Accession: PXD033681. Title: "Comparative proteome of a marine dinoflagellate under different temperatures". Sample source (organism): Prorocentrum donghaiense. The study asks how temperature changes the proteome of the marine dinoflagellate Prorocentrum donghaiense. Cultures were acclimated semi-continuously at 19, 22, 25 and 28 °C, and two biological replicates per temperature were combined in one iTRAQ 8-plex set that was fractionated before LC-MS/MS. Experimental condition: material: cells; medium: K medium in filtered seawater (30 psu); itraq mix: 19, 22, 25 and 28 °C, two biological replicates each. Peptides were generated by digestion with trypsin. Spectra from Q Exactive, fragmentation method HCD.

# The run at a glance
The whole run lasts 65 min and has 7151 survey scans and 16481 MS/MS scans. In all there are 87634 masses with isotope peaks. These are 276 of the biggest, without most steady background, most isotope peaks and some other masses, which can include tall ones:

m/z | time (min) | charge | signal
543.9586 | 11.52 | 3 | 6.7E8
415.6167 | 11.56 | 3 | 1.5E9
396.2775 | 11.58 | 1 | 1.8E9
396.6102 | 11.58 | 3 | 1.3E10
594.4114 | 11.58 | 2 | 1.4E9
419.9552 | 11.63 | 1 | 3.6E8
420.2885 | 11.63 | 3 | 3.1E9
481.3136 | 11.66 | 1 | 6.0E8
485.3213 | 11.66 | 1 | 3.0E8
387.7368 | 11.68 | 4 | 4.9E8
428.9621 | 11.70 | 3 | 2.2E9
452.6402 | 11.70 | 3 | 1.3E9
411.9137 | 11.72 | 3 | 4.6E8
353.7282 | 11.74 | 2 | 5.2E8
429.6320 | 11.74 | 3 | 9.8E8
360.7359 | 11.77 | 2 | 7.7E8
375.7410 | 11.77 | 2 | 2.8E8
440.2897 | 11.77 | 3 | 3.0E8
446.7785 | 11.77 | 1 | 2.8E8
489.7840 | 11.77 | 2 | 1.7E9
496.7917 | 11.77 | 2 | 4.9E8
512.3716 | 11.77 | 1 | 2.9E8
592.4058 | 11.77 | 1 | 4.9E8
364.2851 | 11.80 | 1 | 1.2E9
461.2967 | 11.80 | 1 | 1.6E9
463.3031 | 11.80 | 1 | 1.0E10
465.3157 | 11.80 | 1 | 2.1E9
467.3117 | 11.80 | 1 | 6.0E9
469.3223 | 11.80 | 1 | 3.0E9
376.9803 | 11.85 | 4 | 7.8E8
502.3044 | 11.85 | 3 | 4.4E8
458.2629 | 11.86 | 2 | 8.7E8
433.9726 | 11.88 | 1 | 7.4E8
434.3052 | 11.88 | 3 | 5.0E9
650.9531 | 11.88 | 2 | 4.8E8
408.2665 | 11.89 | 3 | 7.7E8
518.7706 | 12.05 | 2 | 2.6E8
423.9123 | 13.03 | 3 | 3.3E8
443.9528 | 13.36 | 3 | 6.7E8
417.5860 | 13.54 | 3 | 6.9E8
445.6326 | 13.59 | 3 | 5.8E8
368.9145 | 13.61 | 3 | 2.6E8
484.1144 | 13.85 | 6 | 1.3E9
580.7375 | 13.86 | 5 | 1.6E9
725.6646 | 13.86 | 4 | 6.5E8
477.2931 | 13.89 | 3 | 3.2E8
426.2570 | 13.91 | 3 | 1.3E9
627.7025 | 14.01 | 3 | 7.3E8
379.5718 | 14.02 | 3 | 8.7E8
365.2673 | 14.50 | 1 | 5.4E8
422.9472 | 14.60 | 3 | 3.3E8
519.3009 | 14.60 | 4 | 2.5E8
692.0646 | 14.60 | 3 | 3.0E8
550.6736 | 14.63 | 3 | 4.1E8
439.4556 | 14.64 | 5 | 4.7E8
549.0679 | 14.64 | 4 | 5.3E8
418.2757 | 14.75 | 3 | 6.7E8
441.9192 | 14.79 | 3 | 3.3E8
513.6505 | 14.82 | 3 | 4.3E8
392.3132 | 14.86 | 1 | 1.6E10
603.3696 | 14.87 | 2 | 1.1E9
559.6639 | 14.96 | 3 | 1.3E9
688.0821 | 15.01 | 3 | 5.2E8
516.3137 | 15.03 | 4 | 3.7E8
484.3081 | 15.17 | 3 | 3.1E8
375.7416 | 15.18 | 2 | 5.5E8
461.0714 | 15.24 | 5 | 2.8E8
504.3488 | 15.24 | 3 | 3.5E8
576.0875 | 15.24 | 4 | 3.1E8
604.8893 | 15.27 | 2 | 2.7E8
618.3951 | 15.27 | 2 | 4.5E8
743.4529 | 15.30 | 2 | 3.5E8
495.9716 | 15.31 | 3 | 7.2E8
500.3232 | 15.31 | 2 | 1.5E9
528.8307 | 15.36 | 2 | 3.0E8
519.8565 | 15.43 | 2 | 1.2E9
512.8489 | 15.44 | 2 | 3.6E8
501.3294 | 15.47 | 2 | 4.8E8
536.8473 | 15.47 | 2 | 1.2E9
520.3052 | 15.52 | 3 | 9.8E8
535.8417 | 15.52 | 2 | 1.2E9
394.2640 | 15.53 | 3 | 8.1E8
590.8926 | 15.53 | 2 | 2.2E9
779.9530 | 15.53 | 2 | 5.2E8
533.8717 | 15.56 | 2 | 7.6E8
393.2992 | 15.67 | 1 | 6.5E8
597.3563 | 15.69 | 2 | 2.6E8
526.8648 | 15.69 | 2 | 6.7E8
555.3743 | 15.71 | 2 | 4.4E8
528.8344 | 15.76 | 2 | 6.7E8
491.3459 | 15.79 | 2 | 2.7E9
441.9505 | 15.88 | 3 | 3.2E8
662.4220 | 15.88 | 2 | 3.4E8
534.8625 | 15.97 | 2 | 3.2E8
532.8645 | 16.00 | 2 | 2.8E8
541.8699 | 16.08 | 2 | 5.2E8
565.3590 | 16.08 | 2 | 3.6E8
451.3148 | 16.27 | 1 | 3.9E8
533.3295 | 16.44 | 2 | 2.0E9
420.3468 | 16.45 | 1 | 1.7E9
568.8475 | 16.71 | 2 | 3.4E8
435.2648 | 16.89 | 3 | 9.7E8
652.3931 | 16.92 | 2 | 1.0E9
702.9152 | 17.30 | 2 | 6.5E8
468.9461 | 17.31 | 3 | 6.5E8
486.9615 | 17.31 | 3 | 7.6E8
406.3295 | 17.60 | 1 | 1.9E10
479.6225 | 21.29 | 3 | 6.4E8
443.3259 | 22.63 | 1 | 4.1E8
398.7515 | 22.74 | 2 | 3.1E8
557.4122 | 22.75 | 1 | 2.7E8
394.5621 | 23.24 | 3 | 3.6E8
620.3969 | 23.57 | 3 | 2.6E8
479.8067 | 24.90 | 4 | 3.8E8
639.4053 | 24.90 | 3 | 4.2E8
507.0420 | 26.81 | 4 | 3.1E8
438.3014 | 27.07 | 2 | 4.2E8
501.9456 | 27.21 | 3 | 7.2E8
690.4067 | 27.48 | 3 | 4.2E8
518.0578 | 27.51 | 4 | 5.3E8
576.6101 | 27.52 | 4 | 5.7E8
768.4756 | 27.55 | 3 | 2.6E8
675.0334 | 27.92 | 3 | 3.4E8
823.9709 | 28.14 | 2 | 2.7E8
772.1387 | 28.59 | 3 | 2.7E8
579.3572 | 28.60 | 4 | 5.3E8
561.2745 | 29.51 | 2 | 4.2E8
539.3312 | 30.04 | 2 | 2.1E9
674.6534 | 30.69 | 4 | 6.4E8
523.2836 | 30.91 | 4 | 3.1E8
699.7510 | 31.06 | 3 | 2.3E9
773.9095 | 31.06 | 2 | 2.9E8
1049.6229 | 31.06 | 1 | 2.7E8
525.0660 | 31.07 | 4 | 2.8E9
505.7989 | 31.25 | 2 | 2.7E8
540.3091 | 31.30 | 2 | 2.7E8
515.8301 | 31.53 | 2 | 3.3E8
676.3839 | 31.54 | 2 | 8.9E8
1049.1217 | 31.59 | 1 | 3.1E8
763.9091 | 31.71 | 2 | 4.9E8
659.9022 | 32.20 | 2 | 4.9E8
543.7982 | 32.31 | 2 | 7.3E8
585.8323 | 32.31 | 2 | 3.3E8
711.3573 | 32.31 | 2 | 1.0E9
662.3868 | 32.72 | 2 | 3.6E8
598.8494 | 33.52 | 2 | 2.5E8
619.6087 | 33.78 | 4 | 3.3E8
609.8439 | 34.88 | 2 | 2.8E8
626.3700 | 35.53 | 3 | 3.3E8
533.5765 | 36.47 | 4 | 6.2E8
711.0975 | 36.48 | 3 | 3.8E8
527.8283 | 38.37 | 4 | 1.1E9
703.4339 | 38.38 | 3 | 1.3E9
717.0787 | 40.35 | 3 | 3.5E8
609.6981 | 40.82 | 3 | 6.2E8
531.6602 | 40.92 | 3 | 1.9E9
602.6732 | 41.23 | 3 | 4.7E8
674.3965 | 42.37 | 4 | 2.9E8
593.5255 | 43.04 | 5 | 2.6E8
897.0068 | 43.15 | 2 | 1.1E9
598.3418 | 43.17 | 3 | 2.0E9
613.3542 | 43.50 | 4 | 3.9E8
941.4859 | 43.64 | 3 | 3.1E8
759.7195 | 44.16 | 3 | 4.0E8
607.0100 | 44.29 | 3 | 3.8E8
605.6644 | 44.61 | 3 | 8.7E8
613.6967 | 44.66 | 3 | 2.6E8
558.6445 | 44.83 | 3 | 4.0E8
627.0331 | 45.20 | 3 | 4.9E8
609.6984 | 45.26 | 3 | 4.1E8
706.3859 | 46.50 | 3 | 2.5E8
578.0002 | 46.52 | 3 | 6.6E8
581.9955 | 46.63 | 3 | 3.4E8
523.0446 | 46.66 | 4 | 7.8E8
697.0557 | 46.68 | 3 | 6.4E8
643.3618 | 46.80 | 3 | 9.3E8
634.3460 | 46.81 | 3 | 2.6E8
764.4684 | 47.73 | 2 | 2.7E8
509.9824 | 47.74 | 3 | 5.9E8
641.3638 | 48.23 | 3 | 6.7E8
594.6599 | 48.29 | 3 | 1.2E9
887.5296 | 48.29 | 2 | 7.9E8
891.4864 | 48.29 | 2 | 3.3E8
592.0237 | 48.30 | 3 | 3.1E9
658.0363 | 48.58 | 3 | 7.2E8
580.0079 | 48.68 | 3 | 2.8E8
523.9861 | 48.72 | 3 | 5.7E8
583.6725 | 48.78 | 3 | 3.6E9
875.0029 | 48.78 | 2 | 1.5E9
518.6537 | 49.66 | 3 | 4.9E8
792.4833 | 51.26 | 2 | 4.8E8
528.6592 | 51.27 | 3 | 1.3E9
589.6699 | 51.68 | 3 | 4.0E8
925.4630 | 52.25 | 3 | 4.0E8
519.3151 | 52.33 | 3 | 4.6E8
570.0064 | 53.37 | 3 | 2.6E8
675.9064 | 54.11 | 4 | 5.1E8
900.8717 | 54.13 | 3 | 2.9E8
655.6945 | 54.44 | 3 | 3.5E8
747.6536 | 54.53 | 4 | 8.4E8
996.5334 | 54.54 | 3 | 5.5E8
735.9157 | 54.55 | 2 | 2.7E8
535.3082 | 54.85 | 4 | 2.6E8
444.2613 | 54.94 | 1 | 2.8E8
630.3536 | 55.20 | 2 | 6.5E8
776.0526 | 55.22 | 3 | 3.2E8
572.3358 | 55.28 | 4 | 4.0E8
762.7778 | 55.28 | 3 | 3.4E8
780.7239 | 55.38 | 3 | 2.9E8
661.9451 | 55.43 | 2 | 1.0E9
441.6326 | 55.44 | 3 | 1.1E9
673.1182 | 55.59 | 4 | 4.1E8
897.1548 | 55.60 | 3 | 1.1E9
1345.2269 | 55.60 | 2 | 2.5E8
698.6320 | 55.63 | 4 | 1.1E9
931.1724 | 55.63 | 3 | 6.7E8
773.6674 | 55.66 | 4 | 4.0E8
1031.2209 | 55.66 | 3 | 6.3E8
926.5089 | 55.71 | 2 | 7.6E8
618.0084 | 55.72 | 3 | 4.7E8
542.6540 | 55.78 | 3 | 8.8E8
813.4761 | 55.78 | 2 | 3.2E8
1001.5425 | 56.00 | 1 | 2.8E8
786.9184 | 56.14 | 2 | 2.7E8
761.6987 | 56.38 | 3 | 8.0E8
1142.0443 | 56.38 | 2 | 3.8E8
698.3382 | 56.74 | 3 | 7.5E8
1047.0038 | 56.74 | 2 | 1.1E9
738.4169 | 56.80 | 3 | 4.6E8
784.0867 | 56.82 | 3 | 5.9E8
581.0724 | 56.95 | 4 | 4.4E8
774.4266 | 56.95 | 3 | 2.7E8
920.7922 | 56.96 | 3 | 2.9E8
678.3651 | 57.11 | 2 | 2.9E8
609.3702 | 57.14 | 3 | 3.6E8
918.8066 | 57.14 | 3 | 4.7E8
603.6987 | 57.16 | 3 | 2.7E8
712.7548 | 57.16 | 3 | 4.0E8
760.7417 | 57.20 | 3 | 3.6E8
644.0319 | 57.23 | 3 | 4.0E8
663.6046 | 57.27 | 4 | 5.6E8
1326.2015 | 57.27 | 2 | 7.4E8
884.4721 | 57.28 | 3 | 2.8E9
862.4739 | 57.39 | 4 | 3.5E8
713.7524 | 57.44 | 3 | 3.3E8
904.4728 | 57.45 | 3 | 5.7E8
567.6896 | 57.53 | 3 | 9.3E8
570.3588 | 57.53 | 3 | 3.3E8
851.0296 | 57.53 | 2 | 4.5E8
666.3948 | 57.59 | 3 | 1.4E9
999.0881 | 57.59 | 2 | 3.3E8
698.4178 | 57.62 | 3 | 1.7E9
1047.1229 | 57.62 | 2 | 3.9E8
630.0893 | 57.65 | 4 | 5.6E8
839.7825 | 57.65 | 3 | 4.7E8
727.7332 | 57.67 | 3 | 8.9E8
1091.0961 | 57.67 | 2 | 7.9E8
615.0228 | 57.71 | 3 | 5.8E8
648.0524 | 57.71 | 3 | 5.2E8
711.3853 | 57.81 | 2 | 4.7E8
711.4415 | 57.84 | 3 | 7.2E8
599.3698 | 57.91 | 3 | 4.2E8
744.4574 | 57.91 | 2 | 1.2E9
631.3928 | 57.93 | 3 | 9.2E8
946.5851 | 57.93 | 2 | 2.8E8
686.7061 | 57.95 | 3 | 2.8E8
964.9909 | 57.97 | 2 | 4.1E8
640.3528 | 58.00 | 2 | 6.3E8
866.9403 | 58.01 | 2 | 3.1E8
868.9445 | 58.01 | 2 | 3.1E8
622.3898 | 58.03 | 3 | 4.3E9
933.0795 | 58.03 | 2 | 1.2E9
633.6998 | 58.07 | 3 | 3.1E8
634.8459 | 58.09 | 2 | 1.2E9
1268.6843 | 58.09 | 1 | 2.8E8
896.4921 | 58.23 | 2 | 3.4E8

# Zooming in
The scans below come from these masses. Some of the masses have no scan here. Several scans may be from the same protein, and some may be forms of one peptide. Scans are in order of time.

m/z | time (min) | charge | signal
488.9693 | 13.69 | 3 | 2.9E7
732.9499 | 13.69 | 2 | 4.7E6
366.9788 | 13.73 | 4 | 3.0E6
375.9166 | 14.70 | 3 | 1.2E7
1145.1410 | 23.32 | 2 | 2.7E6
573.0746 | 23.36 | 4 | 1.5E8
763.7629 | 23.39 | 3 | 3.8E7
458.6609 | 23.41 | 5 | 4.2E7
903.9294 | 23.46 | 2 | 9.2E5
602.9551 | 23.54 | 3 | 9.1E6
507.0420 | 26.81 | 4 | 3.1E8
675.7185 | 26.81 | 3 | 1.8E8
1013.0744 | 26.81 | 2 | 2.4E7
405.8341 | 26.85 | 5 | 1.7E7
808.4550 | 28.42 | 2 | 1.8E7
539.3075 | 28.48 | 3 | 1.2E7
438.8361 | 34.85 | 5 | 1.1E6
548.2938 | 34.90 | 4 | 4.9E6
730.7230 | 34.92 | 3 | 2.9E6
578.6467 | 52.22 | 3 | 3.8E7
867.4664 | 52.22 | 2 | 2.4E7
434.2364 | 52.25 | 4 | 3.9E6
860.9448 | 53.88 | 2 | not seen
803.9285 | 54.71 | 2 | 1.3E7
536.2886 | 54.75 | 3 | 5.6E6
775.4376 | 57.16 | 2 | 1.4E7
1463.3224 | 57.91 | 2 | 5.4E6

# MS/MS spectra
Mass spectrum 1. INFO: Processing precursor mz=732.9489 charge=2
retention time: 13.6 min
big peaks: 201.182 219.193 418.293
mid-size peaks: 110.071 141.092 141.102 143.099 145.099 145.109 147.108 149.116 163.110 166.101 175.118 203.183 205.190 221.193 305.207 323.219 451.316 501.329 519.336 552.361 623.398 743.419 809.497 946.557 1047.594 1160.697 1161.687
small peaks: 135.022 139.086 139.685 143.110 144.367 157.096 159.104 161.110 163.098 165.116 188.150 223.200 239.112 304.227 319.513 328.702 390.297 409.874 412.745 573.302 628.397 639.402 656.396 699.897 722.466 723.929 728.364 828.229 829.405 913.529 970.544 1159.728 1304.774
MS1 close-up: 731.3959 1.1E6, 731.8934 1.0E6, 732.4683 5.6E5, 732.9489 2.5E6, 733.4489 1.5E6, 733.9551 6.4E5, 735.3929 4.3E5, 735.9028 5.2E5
Leading candidate: (itraq8)-LTHSVATK(itraq8) [very strong]
Source protein: methionine adenosyltransferase (PCOR1329_LOCUS9940, A0ABN9Q9A3, Prorocentrum cordatum)
Peak annotations: 451.316 -> y1, 552.361 -> y2, 623.398 -> y3, 722.466 -> y4, 809.497 -> y5, 946.557 -> y6, 1047.594 -> y7, 418.293 -> b1, 519.336 -> b2, 656.396 -> b3, 743.419 -> b4, 913.529 -> b6, 501.329 -> b2-H2O, 412.745 -> b5-H2O^2, 390.297 -> a1, 628.397 -> a3, 723.929 -> parent-H2O^2, 110.071 -> imm. H

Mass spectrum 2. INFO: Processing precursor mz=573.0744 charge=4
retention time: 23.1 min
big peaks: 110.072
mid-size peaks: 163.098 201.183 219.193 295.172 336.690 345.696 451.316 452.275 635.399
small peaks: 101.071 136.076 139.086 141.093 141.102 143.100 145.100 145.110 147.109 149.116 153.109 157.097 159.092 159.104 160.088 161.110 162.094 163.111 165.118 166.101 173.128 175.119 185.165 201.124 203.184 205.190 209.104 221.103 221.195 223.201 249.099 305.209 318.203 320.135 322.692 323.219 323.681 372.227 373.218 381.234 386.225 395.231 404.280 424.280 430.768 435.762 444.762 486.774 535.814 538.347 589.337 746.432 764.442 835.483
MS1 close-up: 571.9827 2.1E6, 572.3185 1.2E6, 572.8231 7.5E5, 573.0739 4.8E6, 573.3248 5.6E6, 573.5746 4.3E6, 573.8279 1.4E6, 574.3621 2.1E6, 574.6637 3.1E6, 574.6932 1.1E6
Leading candidate: (itraq8)-FHTVVISTQHAEPSK(itraq8) [very strong]
Source protein: a variant or close relative of methionine adenosyltransferase (PCOR1329_LOCUS9940, A0ABN9Q9A3, Prorocentrum cordatum)
Peak annotations: 451.316 -> y1, 538.347 -> y2, 635.399 -> y3, 318.203 -> y3^2, 764.442 -> y4, 835.483 -> y5, 486.774 -> y6^2, 452.275 -> b1, 589.337 -> b2, 295.172 -> b2^2, 345.696 -> b3^2, 395.231 -> b4^2, 444.762 -> b5^2, 746.432 -> y4-H2O, 336.690 -> b3-H2O^2, 386.225 -> b4-H2O^2, 435.762 -> b5-H2O^2, 535.814 -> b7-H2O^2, 424.280 -> a1, 173.128 -> internal TV-CO, 201.124 -> internal TV, 209.104 -> internal HA, 101.071 -> imm. Q, 110.072 -> imm. H, 305.209 -> tag ion

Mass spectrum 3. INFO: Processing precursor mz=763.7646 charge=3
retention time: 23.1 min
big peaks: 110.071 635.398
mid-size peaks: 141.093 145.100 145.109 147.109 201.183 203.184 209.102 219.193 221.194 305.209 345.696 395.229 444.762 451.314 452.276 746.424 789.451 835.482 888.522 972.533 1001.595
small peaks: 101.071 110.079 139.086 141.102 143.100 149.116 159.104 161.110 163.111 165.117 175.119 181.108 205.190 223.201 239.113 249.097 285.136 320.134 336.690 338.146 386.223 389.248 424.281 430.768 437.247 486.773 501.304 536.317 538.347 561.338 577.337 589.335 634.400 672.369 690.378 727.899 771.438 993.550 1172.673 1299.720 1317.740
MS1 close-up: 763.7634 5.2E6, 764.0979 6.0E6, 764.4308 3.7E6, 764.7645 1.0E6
Same neutral mass as scan 2, in a different charge state and at about the same time. Shared peaks include scan 2's b3^2, b4^2, b5^2, y1, y2, y3, y5 and y6^2.
Leading candidate: (itraq8)-FHTVVISTQHAEPSK(itraq8) [very strong]
Source protein: a variant or close relative of methionine adenosyltransferase (PCOR1329_LOCUS9940, A0ABN9Q9A3, Prorocentrum cordatum)
Peak annotations: 451.314 -> y1, 538.347 -> y2, 635.398 -> y3, 835.482 -> y5, 972.533 -> y6, 486.773 -> y6^2, 452.276 -> b1, 589.335 -> b2, 690.378 -> b3, 345.696 -> b3^2, 789.451 -> b4, 395.229 -> b4^2, 888.522 -> b5, 444.762 -> b5^2, 1001.595 -> b6, 501.304 -> b6^2, 1317.740 -> b9, 727.899 -> b10^2, 746.424 -> y4-H2O, 672.369 -> b3-H2O, 336.690 -> b3-H2O^2, 771.438 -> b4-H2O, 386.223 -> b4-H2O^2, 1299.720 -> b9-H2O, 424.281 -> a1, 561.338 -> a2, 181.108 -> internal HA-CO, 209.102 -> internal HA, 239.113 -> internal HT, 320.134 -> internal HAE-H2O, 338.146 -> internal HAE, 437.247 -> internal HTVV, 101.071 -> imm. Q, 110.071 -> imm. H, 305.209 -> tag ion

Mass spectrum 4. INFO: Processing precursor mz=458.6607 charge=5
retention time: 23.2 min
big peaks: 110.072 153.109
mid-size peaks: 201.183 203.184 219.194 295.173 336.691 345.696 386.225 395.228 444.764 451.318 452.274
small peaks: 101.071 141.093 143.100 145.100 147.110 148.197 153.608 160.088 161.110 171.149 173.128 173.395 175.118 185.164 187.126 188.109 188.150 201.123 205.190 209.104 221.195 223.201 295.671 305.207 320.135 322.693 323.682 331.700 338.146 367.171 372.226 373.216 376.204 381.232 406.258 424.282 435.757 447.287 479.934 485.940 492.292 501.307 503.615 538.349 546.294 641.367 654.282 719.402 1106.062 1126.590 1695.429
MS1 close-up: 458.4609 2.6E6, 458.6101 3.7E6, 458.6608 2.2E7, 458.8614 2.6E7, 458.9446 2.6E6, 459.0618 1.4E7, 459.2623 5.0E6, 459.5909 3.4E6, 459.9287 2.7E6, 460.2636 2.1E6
The same neutral mass as scan 2, in a different charge state and at about the same time. Shared peaks include that scan's b2^2, b3^2, b4^2, b5^2, y1 and y2.
Leading candidate: (itraq8)-FHTVVISTQHAEPSK(itraq8) [very strong]
Source protein: a variant or close relative of methionine adenosyltransferase (PCOR1329_LOCUS9940, A0ABN9Q9A3, Prorocentrum cordatum)
Peak annotations: 451.318 -> y1, 538.349 -> y2, 295.173 -> b2^2, 345.696 -> b3^2, 395.228 -> b4^2, 444.764 -> b5^2, 501.307 -> b6^2, 336.691 -> b3-H2O^2, 386.225 -> b4-H2O^2, 435.757 -> b5-H2O^2, 424.282 -> a1, 173.128 -> internal TV-CO, 201.123 -> internal TV, 209.104 -> internal HA, 320.135 -> internal HAE-H2O, 338.146 -> internal HAE, 367.171 -> internal TQH, 101.071 -> imm. Q, 110.072 -> imm. H

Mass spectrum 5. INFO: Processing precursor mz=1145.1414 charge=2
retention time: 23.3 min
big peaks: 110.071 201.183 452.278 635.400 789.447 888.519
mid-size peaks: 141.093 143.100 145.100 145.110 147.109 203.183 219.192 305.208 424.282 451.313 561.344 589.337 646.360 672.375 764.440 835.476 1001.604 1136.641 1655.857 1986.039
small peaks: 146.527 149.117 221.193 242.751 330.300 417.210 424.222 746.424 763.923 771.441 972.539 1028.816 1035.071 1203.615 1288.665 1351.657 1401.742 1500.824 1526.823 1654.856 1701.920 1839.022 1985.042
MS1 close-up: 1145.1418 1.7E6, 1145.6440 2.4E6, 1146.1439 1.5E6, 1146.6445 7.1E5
Same neutral mass as scan 2, at another charge and at about the same time. Shared peaks include scan 2's b1, b2, y1, y3, y4 and y5.
Leading candidate: (itraq8)-FHTVVISTQHAEPSK(itraq8) [very strong]
Source protein: a variant or close relative of methionine adenosyltransferase (PCOR1329_LOCUS9940, A0ABN9Q9A3, Prorocentrum cordatum)
Peak annotations: 451.313 -> y1, 635.400 -> y3, 764.440 -> y4, 835.476 -> y5, 972.539 -> y6, 1288.665 -> y9, 1401.742 -> y10, 1500.824 -> y11, 452.278 -> b1, 589.337 -> b2, 789.447 -> b4, 888.519 -> b5, 1001.604 -> b6, 1654.856 -> b12, 746.424 -> y4-H2O, 672.375 -> b3-H2O, 771.441 -> b4-H2O, 424.282 -> a1, 561.344 -> a2, 1136.641 -> parent-NH3^2, 110.071 -> imm. H, 1655.857 -> b12+i

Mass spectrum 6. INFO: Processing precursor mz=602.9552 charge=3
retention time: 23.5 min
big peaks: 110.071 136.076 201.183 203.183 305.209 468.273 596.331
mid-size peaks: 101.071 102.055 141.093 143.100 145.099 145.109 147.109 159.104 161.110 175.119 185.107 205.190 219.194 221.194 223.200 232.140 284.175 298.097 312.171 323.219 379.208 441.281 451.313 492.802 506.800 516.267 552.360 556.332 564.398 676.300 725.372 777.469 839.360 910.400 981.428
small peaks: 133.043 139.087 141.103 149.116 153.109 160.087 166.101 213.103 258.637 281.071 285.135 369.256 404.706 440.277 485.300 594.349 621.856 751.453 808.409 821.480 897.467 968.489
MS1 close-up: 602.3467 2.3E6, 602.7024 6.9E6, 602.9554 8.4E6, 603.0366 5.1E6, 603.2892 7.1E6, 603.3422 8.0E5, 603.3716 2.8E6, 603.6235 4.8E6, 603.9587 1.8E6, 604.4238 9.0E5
Leading candidate: (itraq8)-YQETAAYC(cam)HFGR [very strong]
Source protein: methionine adenosyltransferase (PCOR1329_LOCUS9940, A0ABN9Q9A3, Prorocentrum cordatum)
Peak annotations: 175.119 -> y1, 232.140 -> y2, 379.208 -> y3, 516.267 -> y4, 258.637 -> y4^2, 676.300 -> y5, 839.360 -> y6, 910.400 -> y7, 981.428 -> y8, 468.273 -> b1, 596.331 -> b2, 725.372 -> b3, 897.467 -> b5, 968.489 -> b6, 808.409 -> b4-H2O, 440.277 -> a1, 285.135 -> internal HF, 298.097 -> internal C(cam)H, 101.071 -> imm. Q, 102.055 -> imm. E, 110.071 -> imm. H, 133.043 -> imm. C(cam), 136.076 -> imm. Y

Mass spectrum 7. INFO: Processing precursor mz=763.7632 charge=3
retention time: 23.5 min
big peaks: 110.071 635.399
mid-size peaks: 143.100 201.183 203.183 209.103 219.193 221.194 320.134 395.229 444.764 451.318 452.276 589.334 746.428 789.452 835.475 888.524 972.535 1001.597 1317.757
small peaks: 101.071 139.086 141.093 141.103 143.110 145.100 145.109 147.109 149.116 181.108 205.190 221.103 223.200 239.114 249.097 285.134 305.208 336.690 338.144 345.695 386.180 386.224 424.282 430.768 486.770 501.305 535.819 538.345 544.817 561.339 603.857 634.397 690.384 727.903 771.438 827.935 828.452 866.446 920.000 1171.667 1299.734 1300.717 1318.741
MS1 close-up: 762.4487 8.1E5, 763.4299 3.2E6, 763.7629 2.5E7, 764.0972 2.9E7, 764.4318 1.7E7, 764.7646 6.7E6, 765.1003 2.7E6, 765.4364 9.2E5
Same neutral mass as scan 5, at another charge and at about the same time. The peaks in common include scan 5's b2, b4, b5, b6, y1, y3, y5 and y6.
Leading candidate: (itraq8)-FHTVVISTQHAEPSK(itraq8) [very strong]
Source protein: a variant or close relative of methionine adenosyltransferase (PCOR1329_LOCUS9940, A0ABN9Q9A3, Prorocentrum cordatum)
Peak annotations: 451.318 -> y1, 538.345 -> y2, 635.399 -> y3, 835.475 -> y5, 972.535 -> y6, 486.770 -> y6^2, 452.276 -> b1, 589.334 -> b2, 690.384 -> b3, 345.695 -> b3^2, 789.452 -> b4, 395.229 -> b4^2, 888.524 -> b5, 444.764 -> b5^2, 1001.597 -> b6, 501.305 -> b6^2, 544.817 -> b7^2, 1317.757 -> b9, 727.903 -> b10^2, 827.935 -> b12^2, 920.000 -> b14^2, 746.428 -> y4-H2O, 336.690 -> b3-H2O^2, 771.438 -> b4-H2O, 386.224 -> b4-H2O^2, 535.819 -> b7-H2O^2, 1171.667 -> b8-H2O, 1299.734 -> b9-H2O, 1300.717 -> b9-NH3, 424.282 -> a1, 561.339 -> a2, 181.108 -> internal HA-CO, 209.103 -> internal HA, 221.103 -> internal HT-H2O, 239.114 -> internal HT, 320.134 -> internal HAE-H2O, 338.144 -> internal HAE, 101.071 -> imm. Q, 110.071 -> imm. H

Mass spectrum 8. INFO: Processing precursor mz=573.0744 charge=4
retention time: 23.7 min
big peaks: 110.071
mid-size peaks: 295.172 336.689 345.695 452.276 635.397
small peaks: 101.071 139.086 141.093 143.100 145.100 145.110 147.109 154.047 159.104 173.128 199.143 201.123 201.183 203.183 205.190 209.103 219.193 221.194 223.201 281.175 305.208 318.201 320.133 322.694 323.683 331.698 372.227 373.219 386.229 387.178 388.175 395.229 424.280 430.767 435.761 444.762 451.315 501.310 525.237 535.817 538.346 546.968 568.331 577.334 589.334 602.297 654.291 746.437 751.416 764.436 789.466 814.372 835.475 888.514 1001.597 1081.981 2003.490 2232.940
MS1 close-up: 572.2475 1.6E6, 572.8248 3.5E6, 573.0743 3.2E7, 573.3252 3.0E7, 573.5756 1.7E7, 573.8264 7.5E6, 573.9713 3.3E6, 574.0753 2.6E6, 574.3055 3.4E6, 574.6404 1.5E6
The same precursor as scan 2. The peaks in common include that scan's b4^2, b5^2, y1, y2, y3, y3^2, y4 and y5.
Leading candidate: (itraq8)-FHTVVISTQHAEPSK(itraq8) [very strong]
Source protein: a variant or close relative of methionine adenosyltransferase (PCOR1329_LOCUS9940, A0ABN9Q9A3, Prorocentrum cordatum)
Peak annotations: 451.315 -> y1, 538.346 -> y2, 635.397 -> y3, 318.201 -> y3^2, 764.436 -> y4, 835.475 -> y5, 452.276 -> b1, 589.334 -> b2, 295.172 -> b2^2, 345.695 -> b3^2, 395.229 -> b4^2, 888.514 -> b5, 444.762 -> b5^2, 1001.597 -> b6, 501.310 -> b6^2, 746.437 -> y4-H2O, 336.689 -> b3-H2O^2, 386.229 -> b4-H2O^2, 435.761 -> b5-H2O^2, 535.817 -> b7-H2O^2, 424.280 -> a1, 173.128 -> internal TV-CO, 199.143 -> internal VV, 201.123 -> internal TV, 209.103 -> internal HA, 101.071 -> imm. Q, 110.071 -> imm. H, 305.208 -> tag ion

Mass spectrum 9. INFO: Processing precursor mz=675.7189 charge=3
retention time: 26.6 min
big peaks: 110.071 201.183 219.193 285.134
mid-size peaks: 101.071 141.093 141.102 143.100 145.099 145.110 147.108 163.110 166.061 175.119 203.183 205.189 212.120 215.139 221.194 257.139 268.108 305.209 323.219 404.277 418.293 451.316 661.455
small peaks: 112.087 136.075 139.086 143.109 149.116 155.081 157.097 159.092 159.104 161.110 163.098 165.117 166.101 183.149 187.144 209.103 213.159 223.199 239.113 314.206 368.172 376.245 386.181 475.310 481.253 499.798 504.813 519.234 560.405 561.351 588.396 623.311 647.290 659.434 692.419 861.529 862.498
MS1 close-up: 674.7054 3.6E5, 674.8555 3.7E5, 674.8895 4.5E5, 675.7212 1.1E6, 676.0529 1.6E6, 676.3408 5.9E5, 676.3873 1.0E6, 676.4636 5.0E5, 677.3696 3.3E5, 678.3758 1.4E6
Leading candidate: FHTIVISTQHAEPLK(itraq8) [moderate]
Source protein: methionine adenosyltransferase (PCOR1329_LOCUS9940, A0ABN9Q9A3, Prorocentrum cordatum), if the peptide is right
Peak annotations: 451.316 -> y1, 661.455 -> y3, 861.529 -> y5, 499.798 -> y6^2, 285.134 -> b2, 386.181 -> b3, 862.498 -> y13-NH3^2, 368.172 -> b3-H2O, 481.253 -> b4-H2O, 257.139 -> a2, 314.206 -> internal TIV, 101.071 -> imm. Q, 110.071 -> imm. H, 305.209 -> tag ion

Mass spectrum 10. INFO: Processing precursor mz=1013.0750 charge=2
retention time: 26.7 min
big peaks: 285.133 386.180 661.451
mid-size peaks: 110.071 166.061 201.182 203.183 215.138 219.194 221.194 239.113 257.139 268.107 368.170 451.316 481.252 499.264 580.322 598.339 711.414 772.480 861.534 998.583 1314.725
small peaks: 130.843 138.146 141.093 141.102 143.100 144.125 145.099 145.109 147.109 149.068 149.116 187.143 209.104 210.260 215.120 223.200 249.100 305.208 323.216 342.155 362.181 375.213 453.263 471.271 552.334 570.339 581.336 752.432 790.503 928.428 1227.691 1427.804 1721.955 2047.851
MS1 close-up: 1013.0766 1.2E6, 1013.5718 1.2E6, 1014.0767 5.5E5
Leading candidate: FHTIVISTQHAEPLK(itraq8) [very strong]
Source protein: methionine adenosyltransferase (PCOR1329_LOCUS9940, A0ABN9Q9A3, Prorocentrum cordatum)
Peak annotations: 451.316 -> y1, 661.451 -> y3, 790.503 -> y4, 861.534 -> y5, 998.583 -> y6, 1227.691 -> y8, 1314.725 -> y9, 1427.804 -> y10, 285.133 -> b2, 386.180 -> b3, 499.264 -> b4, 598.339 -> b5, 711.414 -> b6, 772.480 -> y4-H2O, 368.170 -> b3-H2O, 481.252 -> b4-H2O, 580.322 -> b5-H2O, 257.139 -> a2, 471.271 -> a4, 570.339 -> a5, 187.143 -> internal TI-CO, 209.104 -> internal HA, 215.138 -> internal TI, 239.113 -> internal HT, 110.071 -> imm. H

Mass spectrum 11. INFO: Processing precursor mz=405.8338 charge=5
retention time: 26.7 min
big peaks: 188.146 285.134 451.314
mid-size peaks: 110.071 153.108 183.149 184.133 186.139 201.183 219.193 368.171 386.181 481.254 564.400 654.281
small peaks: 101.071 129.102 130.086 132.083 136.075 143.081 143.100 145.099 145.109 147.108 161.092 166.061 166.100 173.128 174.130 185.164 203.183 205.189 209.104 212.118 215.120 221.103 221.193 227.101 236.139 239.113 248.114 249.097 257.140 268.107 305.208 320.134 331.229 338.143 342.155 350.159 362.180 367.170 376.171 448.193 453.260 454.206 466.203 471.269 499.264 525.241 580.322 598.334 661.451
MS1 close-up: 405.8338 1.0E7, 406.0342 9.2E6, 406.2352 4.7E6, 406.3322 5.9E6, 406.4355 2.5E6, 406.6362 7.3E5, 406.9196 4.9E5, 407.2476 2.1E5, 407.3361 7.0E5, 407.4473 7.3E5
Same neutral mass as scan 10, at another charge and at about the same time. The peaks in common include that scan's b2, b3, b4, b5, y1 and y3.
Leading candidate: FHTIVISTQHAEPLK(itraq8) [very strong]
Source protein: methionine adenosyltransferase (PCOR1329_LOCUS9940, A0ABN9Q9A3, Prorocentrum cordatum)
Peak annotations: 451.314 -> y1, 564.400 -> y2, 661.451 -> y3, 331.229 -> y3^2, 285.134 -> b2, 386.181 -> b3, 499.264 -> b4, 598.334 -> b5, 368.171 -> b3-H2O, 481.254 -> b4-H2O, 580.322 -> b5-H2O, 257.140 -> a2, 471.269 -> a4, 320.134 -> internal HAE-H2O, 338.143 -> internal HAE, 367.170 -> internal TQH, 466.203 -> internal QHAE, 101.071 -> imm. Q, 110.071 -> imm. H

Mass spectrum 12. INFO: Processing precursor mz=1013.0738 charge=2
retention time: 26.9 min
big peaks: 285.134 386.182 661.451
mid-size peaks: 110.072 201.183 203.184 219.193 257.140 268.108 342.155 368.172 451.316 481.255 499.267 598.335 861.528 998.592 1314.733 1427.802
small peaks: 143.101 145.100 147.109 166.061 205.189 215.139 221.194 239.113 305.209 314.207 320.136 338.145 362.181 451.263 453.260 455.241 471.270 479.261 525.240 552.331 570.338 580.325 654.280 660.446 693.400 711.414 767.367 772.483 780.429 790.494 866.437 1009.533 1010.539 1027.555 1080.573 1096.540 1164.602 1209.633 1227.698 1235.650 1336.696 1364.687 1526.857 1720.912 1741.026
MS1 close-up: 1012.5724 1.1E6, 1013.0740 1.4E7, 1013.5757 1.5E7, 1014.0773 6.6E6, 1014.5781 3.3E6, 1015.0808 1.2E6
Same neutral mass as scan 11, in a different charge state and at about the same time. The peaks in common include scan 11's b2, b3, b4, b5, y1 and y3.
Leading candidate: FHTIVISTQHAEPLK(itraq8) [very strong]
Source protein: methionine adenosyltransferase (PCOR1329_LOCUS9940, A0ABN9Q9A3, Prorocentrum cordatum)
Peak annotations: 451.316 -> y1, 661.451 -> y3, 790.494 -> y4, 861.528 -> y5, 998.592 -> y6, 1227.698 -> y8, 1314.733 -> y9, 1427.802 -> y10, 1526.857 -> y11, 1741.026 -> y13, 285.134 -> b2, 386.182 -> b3, 499.267 -> b4, 598.335 -> b5, 711.414 -> b6, 1027.555 -> b9, 1164.602 -> b10, 1235.650 -> b11, 1364.687 -> b12, 772.483 -> y4-H2O, 368.172 -> b3-H2O, 481.255 -> b4-H2O, 580.325 -> b5-H2O, 693.400 -> b6-H2O, 780.429 -> b7-H2O, 1009.533 -> b9-H2O, 1010.539 -> b9-NH3, 257.140 -> a2, 471.270 -> a4, 570.338 -> a5, 1336.696 -> a12, 215.139 -> internal TI, 239.113 -> internal HT, 314.207 -> internal TIV, 320.136 -> internal HAE-H2O, 338.145 -> internal HAE, 451.263 -> internal HTIV, 110.072 -> imm. H

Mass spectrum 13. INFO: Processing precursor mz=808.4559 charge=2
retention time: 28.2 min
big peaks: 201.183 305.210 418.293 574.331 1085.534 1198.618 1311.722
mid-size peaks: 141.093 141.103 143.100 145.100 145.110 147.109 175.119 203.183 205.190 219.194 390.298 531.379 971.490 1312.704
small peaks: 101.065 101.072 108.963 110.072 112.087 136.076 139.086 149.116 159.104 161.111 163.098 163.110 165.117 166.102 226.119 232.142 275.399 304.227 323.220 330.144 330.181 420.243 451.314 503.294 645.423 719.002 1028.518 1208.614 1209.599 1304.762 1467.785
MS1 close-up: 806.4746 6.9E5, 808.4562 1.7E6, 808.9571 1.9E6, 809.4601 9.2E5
Leading candidate: (itraq8)-IIGGPQGDAGLTGR [very strong]
Source protein: methionine adenosyltransferase (PCOR1329_LOCUS9940, A0ABN9Q9A3, Prorocentrum cordatum)
Peak annotations: 175.119 -> y1, 232.142 -> y2, 503.294 -> y5, 574.331 -> y6, 971.490 -> y10, 1028.518 -> y11, 1085.534 -> y12, 1198.618 -> y13, 418.293 -> b1, 531.379 -> b2, 645.423 -> b4, 390.298 -> a1, 226.119 -> internal PQ, 101.072 -> imm. Q, 112.087 -> imm. R-NH3, 305.210 -> tag ion

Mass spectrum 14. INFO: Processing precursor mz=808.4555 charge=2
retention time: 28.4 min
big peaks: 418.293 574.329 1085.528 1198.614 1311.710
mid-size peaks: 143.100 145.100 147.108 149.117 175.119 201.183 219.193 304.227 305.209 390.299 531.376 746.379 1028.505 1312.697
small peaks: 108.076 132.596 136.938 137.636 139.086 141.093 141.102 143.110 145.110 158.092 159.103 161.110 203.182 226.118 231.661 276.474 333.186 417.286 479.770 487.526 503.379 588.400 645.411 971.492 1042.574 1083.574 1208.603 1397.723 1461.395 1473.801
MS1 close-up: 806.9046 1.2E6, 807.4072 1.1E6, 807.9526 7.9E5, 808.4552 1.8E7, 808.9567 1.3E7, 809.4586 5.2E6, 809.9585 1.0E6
The same precursor as scan 13 and at about the same time. The peaks in common include scan 13's b2, b4, y1, y6, y10, y11, y12 and y13.
Leading candidate: (itraq8)-IIGGPQGDAGLTGR [very strong]
Source protein: methionine adenosyltransferase (PCOR1329_LOCUS9940, A0ABN9Q9A3, Prorocentrum cordatum)
Peak annotations: 175.119 -> y1, 333.186 -> y3, 574.329 -> y6, 746.379 -> y8, 971.492 -> y10, 1028.505 -> y11, 1085.528 -> y12, 1198.614 -> y13, 418.293 -> b1, 531.376 -> b2, 588.400 -> b3, 645.411 -> b4, 1042.574 -> b8, 158.092 -> y1-NH3, 390.299 -> a1, 503.379 -> a2, 226.118 -> internal PQ, 305.209 -> tag ion

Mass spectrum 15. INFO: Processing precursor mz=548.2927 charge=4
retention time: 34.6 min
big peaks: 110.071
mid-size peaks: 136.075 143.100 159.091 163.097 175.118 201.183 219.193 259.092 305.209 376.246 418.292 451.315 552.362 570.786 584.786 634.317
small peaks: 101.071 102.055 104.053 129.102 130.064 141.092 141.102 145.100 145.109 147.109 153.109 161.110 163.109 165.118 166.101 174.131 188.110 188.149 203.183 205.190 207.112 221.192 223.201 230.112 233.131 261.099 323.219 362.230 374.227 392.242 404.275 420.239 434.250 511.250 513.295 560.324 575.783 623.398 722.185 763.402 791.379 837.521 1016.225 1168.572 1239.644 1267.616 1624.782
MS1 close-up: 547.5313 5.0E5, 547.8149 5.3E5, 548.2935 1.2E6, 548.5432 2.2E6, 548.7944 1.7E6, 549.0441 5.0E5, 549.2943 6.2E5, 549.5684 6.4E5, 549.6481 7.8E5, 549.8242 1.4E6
Leading candidate: (itraq8)-DRDGWSFVHYATK(itraq8) [very strong]
Source protein: RRM domain-containing protein (PCOR1329_LOCUS43318, A0ABN9TXL9, Prorocentrum cordatum)
Peak annotations: 451.315 -> y1, 552.362 -> y2, 623.398 -> y3, 420.239 -> b1, 511.250 -> b6^2, 1168.572 -> b7, 584.786 -> b7^2, 1267.616 -> b8, 634.317 -> b8^2, 1239.644 -> y8-NH3, 575.783 -> b7-H2O^2, 392.242 -> a1, 110.071 -> imm. H, 136.075 -> imm. Y, 159.091 -> imm. W, 305.209 -> tag ion

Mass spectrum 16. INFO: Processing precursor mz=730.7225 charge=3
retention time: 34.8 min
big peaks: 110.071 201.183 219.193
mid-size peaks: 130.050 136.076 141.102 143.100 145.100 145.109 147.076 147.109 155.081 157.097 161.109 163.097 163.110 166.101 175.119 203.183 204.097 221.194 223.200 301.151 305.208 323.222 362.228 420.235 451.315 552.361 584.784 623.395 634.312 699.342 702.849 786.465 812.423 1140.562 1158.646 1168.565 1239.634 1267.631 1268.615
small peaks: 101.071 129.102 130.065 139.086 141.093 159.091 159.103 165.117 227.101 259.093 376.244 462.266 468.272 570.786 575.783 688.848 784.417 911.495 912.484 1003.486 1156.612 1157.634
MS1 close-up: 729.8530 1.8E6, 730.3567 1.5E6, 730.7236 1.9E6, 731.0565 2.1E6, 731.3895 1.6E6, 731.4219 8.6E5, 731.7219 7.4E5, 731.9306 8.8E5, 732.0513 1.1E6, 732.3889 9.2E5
The same neutral mass as scan 15, in a different charge state and at about the same time. Shared peaks include that scan's b1, b7, b7^2, b8, b8^2, y1, y2 and y3.
Leading candidate: (itraq8)-DRDGWSFVHYATK(itraq8) [very strong]
Source protein: RRM domain-containing protein (PCOR1329_LOCUS43318, A0ABN9TXL9, Prorocentrum cordatum)
Peak annotations: 451.315 -> y1, 552.361 -> y2, 623.395 -> y3, 786.465 -> y4, 462.266 -> y5^2, 420.235 -> b1, 1168.565 -> b7, 584.784 -> b7^2, 1267.631 -> b8, 634.312 -> b8^2, 702.849 -> b9^2, 1239.634 -> y8-NH3, 1003.486 -> b6-H2O, 575.783 -> b7-H2O^2, 1140.562 -> a7, 110.071 -> imm. H, 136.076 -> imm. Y, 159.091 -> imm. W, 305.208 -> tag ion

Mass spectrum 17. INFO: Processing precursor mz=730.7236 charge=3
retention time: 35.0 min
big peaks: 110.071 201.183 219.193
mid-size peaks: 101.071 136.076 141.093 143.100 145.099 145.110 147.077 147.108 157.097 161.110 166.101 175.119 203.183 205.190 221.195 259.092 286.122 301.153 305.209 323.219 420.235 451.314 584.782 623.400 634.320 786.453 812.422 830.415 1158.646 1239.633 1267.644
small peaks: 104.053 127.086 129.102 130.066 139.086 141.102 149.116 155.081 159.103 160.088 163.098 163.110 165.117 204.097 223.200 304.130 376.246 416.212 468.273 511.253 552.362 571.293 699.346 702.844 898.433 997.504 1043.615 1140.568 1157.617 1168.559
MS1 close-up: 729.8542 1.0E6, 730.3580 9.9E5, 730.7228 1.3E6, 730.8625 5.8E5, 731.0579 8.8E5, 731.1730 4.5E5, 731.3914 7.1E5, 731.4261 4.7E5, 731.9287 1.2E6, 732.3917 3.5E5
Same precursor as scan 16 and at about the same time. Recurring here: scan 16's b7^2, b8, b8^2, b9^2, y1, y2, y3 and y4.
Leading candidate: (itraq8)-DRDGWSFVHYATK(itraq8) [very strong]
Source protein: RRM domain-containing protein (PCOR1329_LOCUS43318, A0ABN9TXL9, Prorocentrum cordatum)
Peak annotations: 451.314 -> y1, 552.362 -> y2, 623.400 -> y3, 786.453 -> y4, 420.235 -> b1, 511.253 -> b6^2, 1168.559 -> b7, 584.782 -> b7^2, 1267.644 -> b8, 634.320 -> b8^2, 702.844 -> b9^2, 1140.568 -> a7, 1239.633 -> a8, 110.071 -> imm. H, 136.076 -> imm. Y, 305.209 -> tag ion

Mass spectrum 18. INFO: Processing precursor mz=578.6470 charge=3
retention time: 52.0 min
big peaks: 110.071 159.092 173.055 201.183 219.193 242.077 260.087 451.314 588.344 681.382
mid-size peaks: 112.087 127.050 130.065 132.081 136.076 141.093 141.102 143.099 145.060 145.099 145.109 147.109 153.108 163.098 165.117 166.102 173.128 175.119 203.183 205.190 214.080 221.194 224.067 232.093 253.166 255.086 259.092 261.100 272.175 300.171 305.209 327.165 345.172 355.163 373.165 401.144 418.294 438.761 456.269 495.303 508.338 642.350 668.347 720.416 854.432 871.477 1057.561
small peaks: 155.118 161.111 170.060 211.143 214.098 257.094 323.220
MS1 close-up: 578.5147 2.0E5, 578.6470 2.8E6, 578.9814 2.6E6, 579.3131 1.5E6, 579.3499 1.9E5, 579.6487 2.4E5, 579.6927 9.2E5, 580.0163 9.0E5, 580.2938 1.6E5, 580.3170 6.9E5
Leading candidate: DGSLWWLRPDGK(itraq8) [very strong]
Source protein: methionine adenosyltransferase (PCOR1329_LOCUS9940, A0ABN9Q9A3, Prorocentrum cordatum)
Peak annotations: 451.314 -> y1, 508.338 -> y2, 720.416 -> y4, 438.761 -> y5^2, 495.303 -> y6^2, 588.344 -> y7^2, 681.382 -> y8^2, 173.055 -> b2, 260.087 -> b3, 373.165 -> b4, 242.077 -> b3-H2O, 355.163 -> b4-H2O, 145.060 -> a2, 232.093 -> a3, 345.172 -> a4, 456.269 -> internal WLR, 642.350 -> internal WWLR, 112.087 -> imm. R-NH3, 159.092 -> imm. W, 305.209 -> tag ion

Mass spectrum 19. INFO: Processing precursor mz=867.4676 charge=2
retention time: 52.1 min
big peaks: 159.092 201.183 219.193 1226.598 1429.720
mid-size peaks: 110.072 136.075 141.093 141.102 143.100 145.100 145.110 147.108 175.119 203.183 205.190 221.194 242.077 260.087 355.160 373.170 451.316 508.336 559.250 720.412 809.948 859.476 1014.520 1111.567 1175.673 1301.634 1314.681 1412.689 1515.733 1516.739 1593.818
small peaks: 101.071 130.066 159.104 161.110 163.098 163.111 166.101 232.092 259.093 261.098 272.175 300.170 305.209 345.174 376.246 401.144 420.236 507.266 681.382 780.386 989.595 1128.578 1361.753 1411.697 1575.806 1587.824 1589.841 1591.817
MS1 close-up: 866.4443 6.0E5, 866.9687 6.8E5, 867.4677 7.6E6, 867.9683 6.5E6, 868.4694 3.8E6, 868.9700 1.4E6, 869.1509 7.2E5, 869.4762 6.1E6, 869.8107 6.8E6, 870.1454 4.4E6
The same neutral mass as scan 18, at another charge and at about the same time. Shared peaks include that scan's b3, b4, y1, y2, y4 and y8^2.
Leading candidate: DGSLWWLRPDGK(itraq8) [very strong]
Source protein: methionine adenosyltransferase (PCOR1329_LOCUS9940, A0ABN9Q9A3, Prorocentrum cordatum)
Peak annotations: 451.316 -> y1, 508.336 -> y2, 720.412 -> y4, 989.595 -> y6, 1175.673 -> y7, 1361.753 -> y8, 681.382 -> y8^2, 809.948 -> y11^2, 260.087 -> b3, 373.170 -> b4, 559.250 -> b5, 1014.520 -> b8, 1111.567 -> b9, 1226.598 -> b10, 859.476 -> y5-NH3, 242.077 -> b3-H2O, 355.160 -> b4-H2O, 232.092 -> a3, 345.174 -> a4, 159.092 -> imm. W, 305.209 -> tag ion

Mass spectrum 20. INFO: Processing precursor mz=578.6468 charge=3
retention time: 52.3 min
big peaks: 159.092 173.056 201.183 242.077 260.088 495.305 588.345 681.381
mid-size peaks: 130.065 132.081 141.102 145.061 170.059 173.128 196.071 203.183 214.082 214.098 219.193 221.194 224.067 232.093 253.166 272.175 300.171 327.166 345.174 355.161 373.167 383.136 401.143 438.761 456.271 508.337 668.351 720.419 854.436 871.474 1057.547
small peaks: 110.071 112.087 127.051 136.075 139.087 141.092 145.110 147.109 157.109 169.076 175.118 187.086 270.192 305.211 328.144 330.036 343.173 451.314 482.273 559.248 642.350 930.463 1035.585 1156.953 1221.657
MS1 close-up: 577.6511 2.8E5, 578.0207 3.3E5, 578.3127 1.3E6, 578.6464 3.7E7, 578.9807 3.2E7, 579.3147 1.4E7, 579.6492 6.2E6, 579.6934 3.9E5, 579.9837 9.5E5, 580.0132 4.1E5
The same precursor as scan 18 and at about the same time. The peaks in common include that scan's b4, y1, y2, y4, y5^2, y6^2, y7^2 and y8^2.
Leading candidate: DGSLWWLRPDGK(itraq8) [very strong]
Source protein: methionine adenosyltransferase (PCOR1329_LOCUS9940, A0ABN9Q9A3, Prorocentrum cordatum)
Peak annotations: 451.314 -> y1, 508.337 -> y2, 720.419 -> y4, 438.761 -> y5^2, 495.305 -> y6^2, 588.345 -> y7^2, 681.381 -> y8^2, 173.056 -> b2, 260.088 -> b3, 373.167 -> b4, 559.248 -> b5, 242.077 -> b3-H2O, 355.161 -> b4-H2O, 145.061 -> a2, 232.093 -> a3, 345.174 -> a4, 270.192 -> internal LR, 272.175 -> internal LW-CO, 300.171 -> internal LW, 456.271 -> internal WLR, 482.273 -> internal LRPD, 642.350 -> internal WWLR, 112.087 -> imm. R-NH3, 159.092 -> imm. W, 305.211 -> tag ion

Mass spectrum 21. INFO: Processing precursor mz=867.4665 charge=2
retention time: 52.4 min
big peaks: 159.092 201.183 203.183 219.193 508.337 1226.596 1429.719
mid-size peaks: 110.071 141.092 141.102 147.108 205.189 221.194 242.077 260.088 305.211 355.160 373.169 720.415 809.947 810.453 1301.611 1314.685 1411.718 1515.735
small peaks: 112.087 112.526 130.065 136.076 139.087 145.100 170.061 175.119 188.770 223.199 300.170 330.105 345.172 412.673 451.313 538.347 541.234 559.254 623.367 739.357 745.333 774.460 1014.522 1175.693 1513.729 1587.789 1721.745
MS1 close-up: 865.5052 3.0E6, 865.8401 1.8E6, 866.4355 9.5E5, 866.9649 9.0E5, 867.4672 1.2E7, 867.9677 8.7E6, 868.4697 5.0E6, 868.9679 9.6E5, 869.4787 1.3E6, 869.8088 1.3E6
Same neutral mass as scan 20, at another charge and at about the same time. Shared peaks include that scan's b3, b4, b5, y1, y2 and y4.
Leading candidate: DGSLWWLRPDGK(itraq8) [very strong]
Source protein: methionine adenosyltransferase (PCOR1329_LOCUS9940, A0ABN9Q9A3, Prorocentrum cordatum)
Peak annotations: 451.313 -> y1, 508.337 -> y2, 623.367 -> y3, 720.415 -> y4, 1175.693 -> y7, 809.947 -> y11^2, 260.088 -> b3, 373.169 -> b4, 559.254 -> b5, 745.333 -> b6, 1014.522 -> b8, 1226.596 -> b10, 242.077 -> b3-H2O, 355.160 -> b4-H2O, 541.234 -> b5-H2O, 112.087 -> imm. R-NH3, 159.092 -> imm. W, 305.211 -> tag ion, 810.453 -> y11^2+i

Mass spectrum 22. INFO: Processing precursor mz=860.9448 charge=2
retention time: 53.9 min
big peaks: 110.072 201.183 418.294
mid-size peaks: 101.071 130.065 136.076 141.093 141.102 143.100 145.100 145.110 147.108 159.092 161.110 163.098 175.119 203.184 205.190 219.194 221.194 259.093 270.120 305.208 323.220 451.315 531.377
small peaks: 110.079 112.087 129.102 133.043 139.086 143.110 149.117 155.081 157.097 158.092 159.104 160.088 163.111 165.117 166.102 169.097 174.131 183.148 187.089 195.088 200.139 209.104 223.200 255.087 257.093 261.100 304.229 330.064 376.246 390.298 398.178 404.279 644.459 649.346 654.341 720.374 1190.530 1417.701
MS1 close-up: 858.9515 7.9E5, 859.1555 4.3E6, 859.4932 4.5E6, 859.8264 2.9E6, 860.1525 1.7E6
Leading candidate: unknown

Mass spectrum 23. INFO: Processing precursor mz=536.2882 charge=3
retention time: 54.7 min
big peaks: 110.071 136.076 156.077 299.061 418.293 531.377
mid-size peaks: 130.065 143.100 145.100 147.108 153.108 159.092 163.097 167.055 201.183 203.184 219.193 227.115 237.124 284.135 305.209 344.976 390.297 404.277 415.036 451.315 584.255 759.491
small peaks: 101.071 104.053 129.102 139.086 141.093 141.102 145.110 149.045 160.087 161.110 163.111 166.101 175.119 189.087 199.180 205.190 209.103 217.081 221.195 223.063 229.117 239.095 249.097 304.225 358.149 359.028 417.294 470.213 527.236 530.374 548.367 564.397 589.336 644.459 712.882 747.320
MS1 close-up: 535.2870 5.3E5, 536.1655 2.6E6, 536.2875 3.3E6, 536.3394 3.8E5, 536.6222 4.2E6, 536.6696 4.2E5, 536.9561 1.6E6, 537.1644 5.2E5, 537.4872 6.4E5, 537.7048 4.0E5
Leading candidate: (itraq8)-IIIDTYGGWGAH [very strong]
Source protein: methionine adenosyltransferase (PCOR1329_LOCUS9940, A0ABN9Q9A3, Prorocentrum cordatum)
Peak annotations: 156.077 -> y1, 227.115 -> y2, 284.135 -> y3, 470.213 -> y4, 527.236 -> y5, 584.255 -> y6, 747.320 -> y7, 418.293 -> b1, 531.377 -> b2, 644.459 -> b3, 759.491 -> b4, 209.103 -> y2-H2O, 390.297 -> a1, 189.087 -> internal DT-CO, 217.081 -> internal DT, 229.117 -> internal ID, 358.149 -> internal GGWG, 110.071 -> imm. H, 136.076 -> imm. Y, 159.092 -> imm. W, 305.209 -> tag ion

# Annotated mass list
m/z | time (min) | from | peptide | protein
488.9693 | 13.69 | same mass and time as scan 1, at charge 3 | (itraq8)-LTHSVATK(itraq8) | methionine adenosyltransferase (A0ABN9Q9A3)
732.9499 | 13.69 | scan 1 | (itraq8)-LTHSVATK(itraq8) | methionine adenosyltransferase (A0ABN9Q9A3)
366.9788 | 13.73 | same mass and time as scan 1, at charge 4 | (itraq8)-LTHSVATK(itraq8) | methionine adenosyltransferase (A0ABN9Q9A3)
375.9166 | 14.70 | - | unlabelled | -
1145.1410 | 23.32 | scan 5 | (itraq8)-FHTVVISTQHAEPSK(itraq8) | a variant or close relative of methionine adenosyltransferase (A0ABN9Q9A3)
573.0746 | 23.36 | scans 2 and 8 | (itraq8)-FHTVVISTQHAEPSK(itraq8) | a variant or close relative of methionine adenosyltransferase (A0ABN9Q9A3)
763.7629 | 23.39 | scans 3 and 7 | (itraq8)-FHTVVISTQHAEPSK(itraq8) | a variant or close relative of methionine adenosyltransferase (A0ABN9Q9A3)
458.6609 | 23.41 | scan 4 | (itraq8)-FHTVVISTQHAEPSK(itraq8) | a variant or close relative of methionine adenosyltransferase (A0ABN9Q9A3)
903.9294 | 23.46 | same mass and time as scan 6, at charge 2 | (itraq8)-YQETAAYC(cam)HFGR | methionine adenosyltransferase (A0ABN9Q9A3)
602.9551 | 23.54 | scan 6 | (itraq8)-YQETAAYC(cam)HFGR | methionine adenosyltransferase (A0ABN9Q9A3)
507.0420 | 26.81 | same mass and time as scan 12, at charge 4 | FHTIVISTQHAEPLK(itraq8) | methionine adenosyltransferase (A0ABN9Q9A3)
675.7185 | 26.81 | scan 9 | FHTIVISTQHAEPLK(itraq8) (uncertain) | methionine adenosyltransferase (A0ABN9Q9A3), if the peptide is right
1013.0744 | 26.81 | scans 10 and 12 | FHTIVISTQHAEPLK(itraq8) | methionine adenosyltransferase (A0ABN9Q9A3)
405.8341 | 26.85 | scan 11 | FHTIVISTQHAEPLK(itraq8) | methionine adenosyltransferase (A0ABN9Q9A3)
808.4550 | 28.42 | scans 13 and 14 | (itraq8)-IIGGPQGDAGLTGR | methionine adenosyltransferase (A0ABN9Q9A3)
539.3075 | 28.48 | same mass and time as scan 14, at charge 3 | (itraq8)-IIGGPQGDAGLTGR | methionine adenosyltransferase (A0ABN9Q9A3)
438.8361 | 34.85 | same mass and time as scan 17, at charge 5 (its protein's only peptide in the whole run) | (itraq8)-DRDGWSFVHYATK(itraq8) | RRM domain-containing protein (A0ABN9TXL9) (rests on one peptide)
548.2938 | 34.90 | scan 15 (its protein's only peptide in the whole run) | (itraq8)-DRDGWSFVHYATK(itraq8) | RRM domain-containing protein (A0ABN9TXL9) (rests on one peptide)
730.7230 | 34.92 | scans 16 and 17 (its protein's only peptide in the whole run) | (itraq8)-DRDGWSFVHYATK(itraq8) | RRM domain-containing protein (A0ABN9TXL9) (rests on one peptide)
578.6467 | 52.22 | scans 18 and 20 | DGSLWWLRPDGK(itraq8) | methionine adenosyltransferase (A0ABN9Q9A3)
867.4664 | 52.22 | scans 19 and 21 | DGSLWWLRPDGK(itraq8) | methionine adenosyltransferase (A0ABN9Q9A3)
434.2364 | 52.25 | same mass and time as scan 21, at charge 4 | DGSLWWLRPDGK(itraq8) | methionine adenosyltransferase (A0ABN9Q9A3)
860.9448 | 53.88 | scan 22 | unlabelled | -
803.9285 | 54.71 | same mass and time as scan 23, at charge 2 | (itraq8)-IIIDTYGGWGAH | methionine adenosyltransferase (A0ABN9Q9A3)
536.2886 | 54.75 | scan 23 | (itraq8)-IIIDTYGGWGAH | methionine adenosyltransferase (A0ABN9Q9A3)
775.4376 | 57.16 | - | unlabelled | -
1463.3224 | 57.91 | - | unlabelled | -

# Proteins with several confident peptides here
- Scans 1, 2, 3, 4, 5, 6, 7, 8, 10, 11, 12, 13, 14, 18, 19, 20, 21 and 23: 7 peptides of methionine adenosyltransferase (PCOR1329_LOCUS9940, A0ABN9Q9A3, Prorocentrum cordatum) or of its close relatives. Scan 9 may belong here too.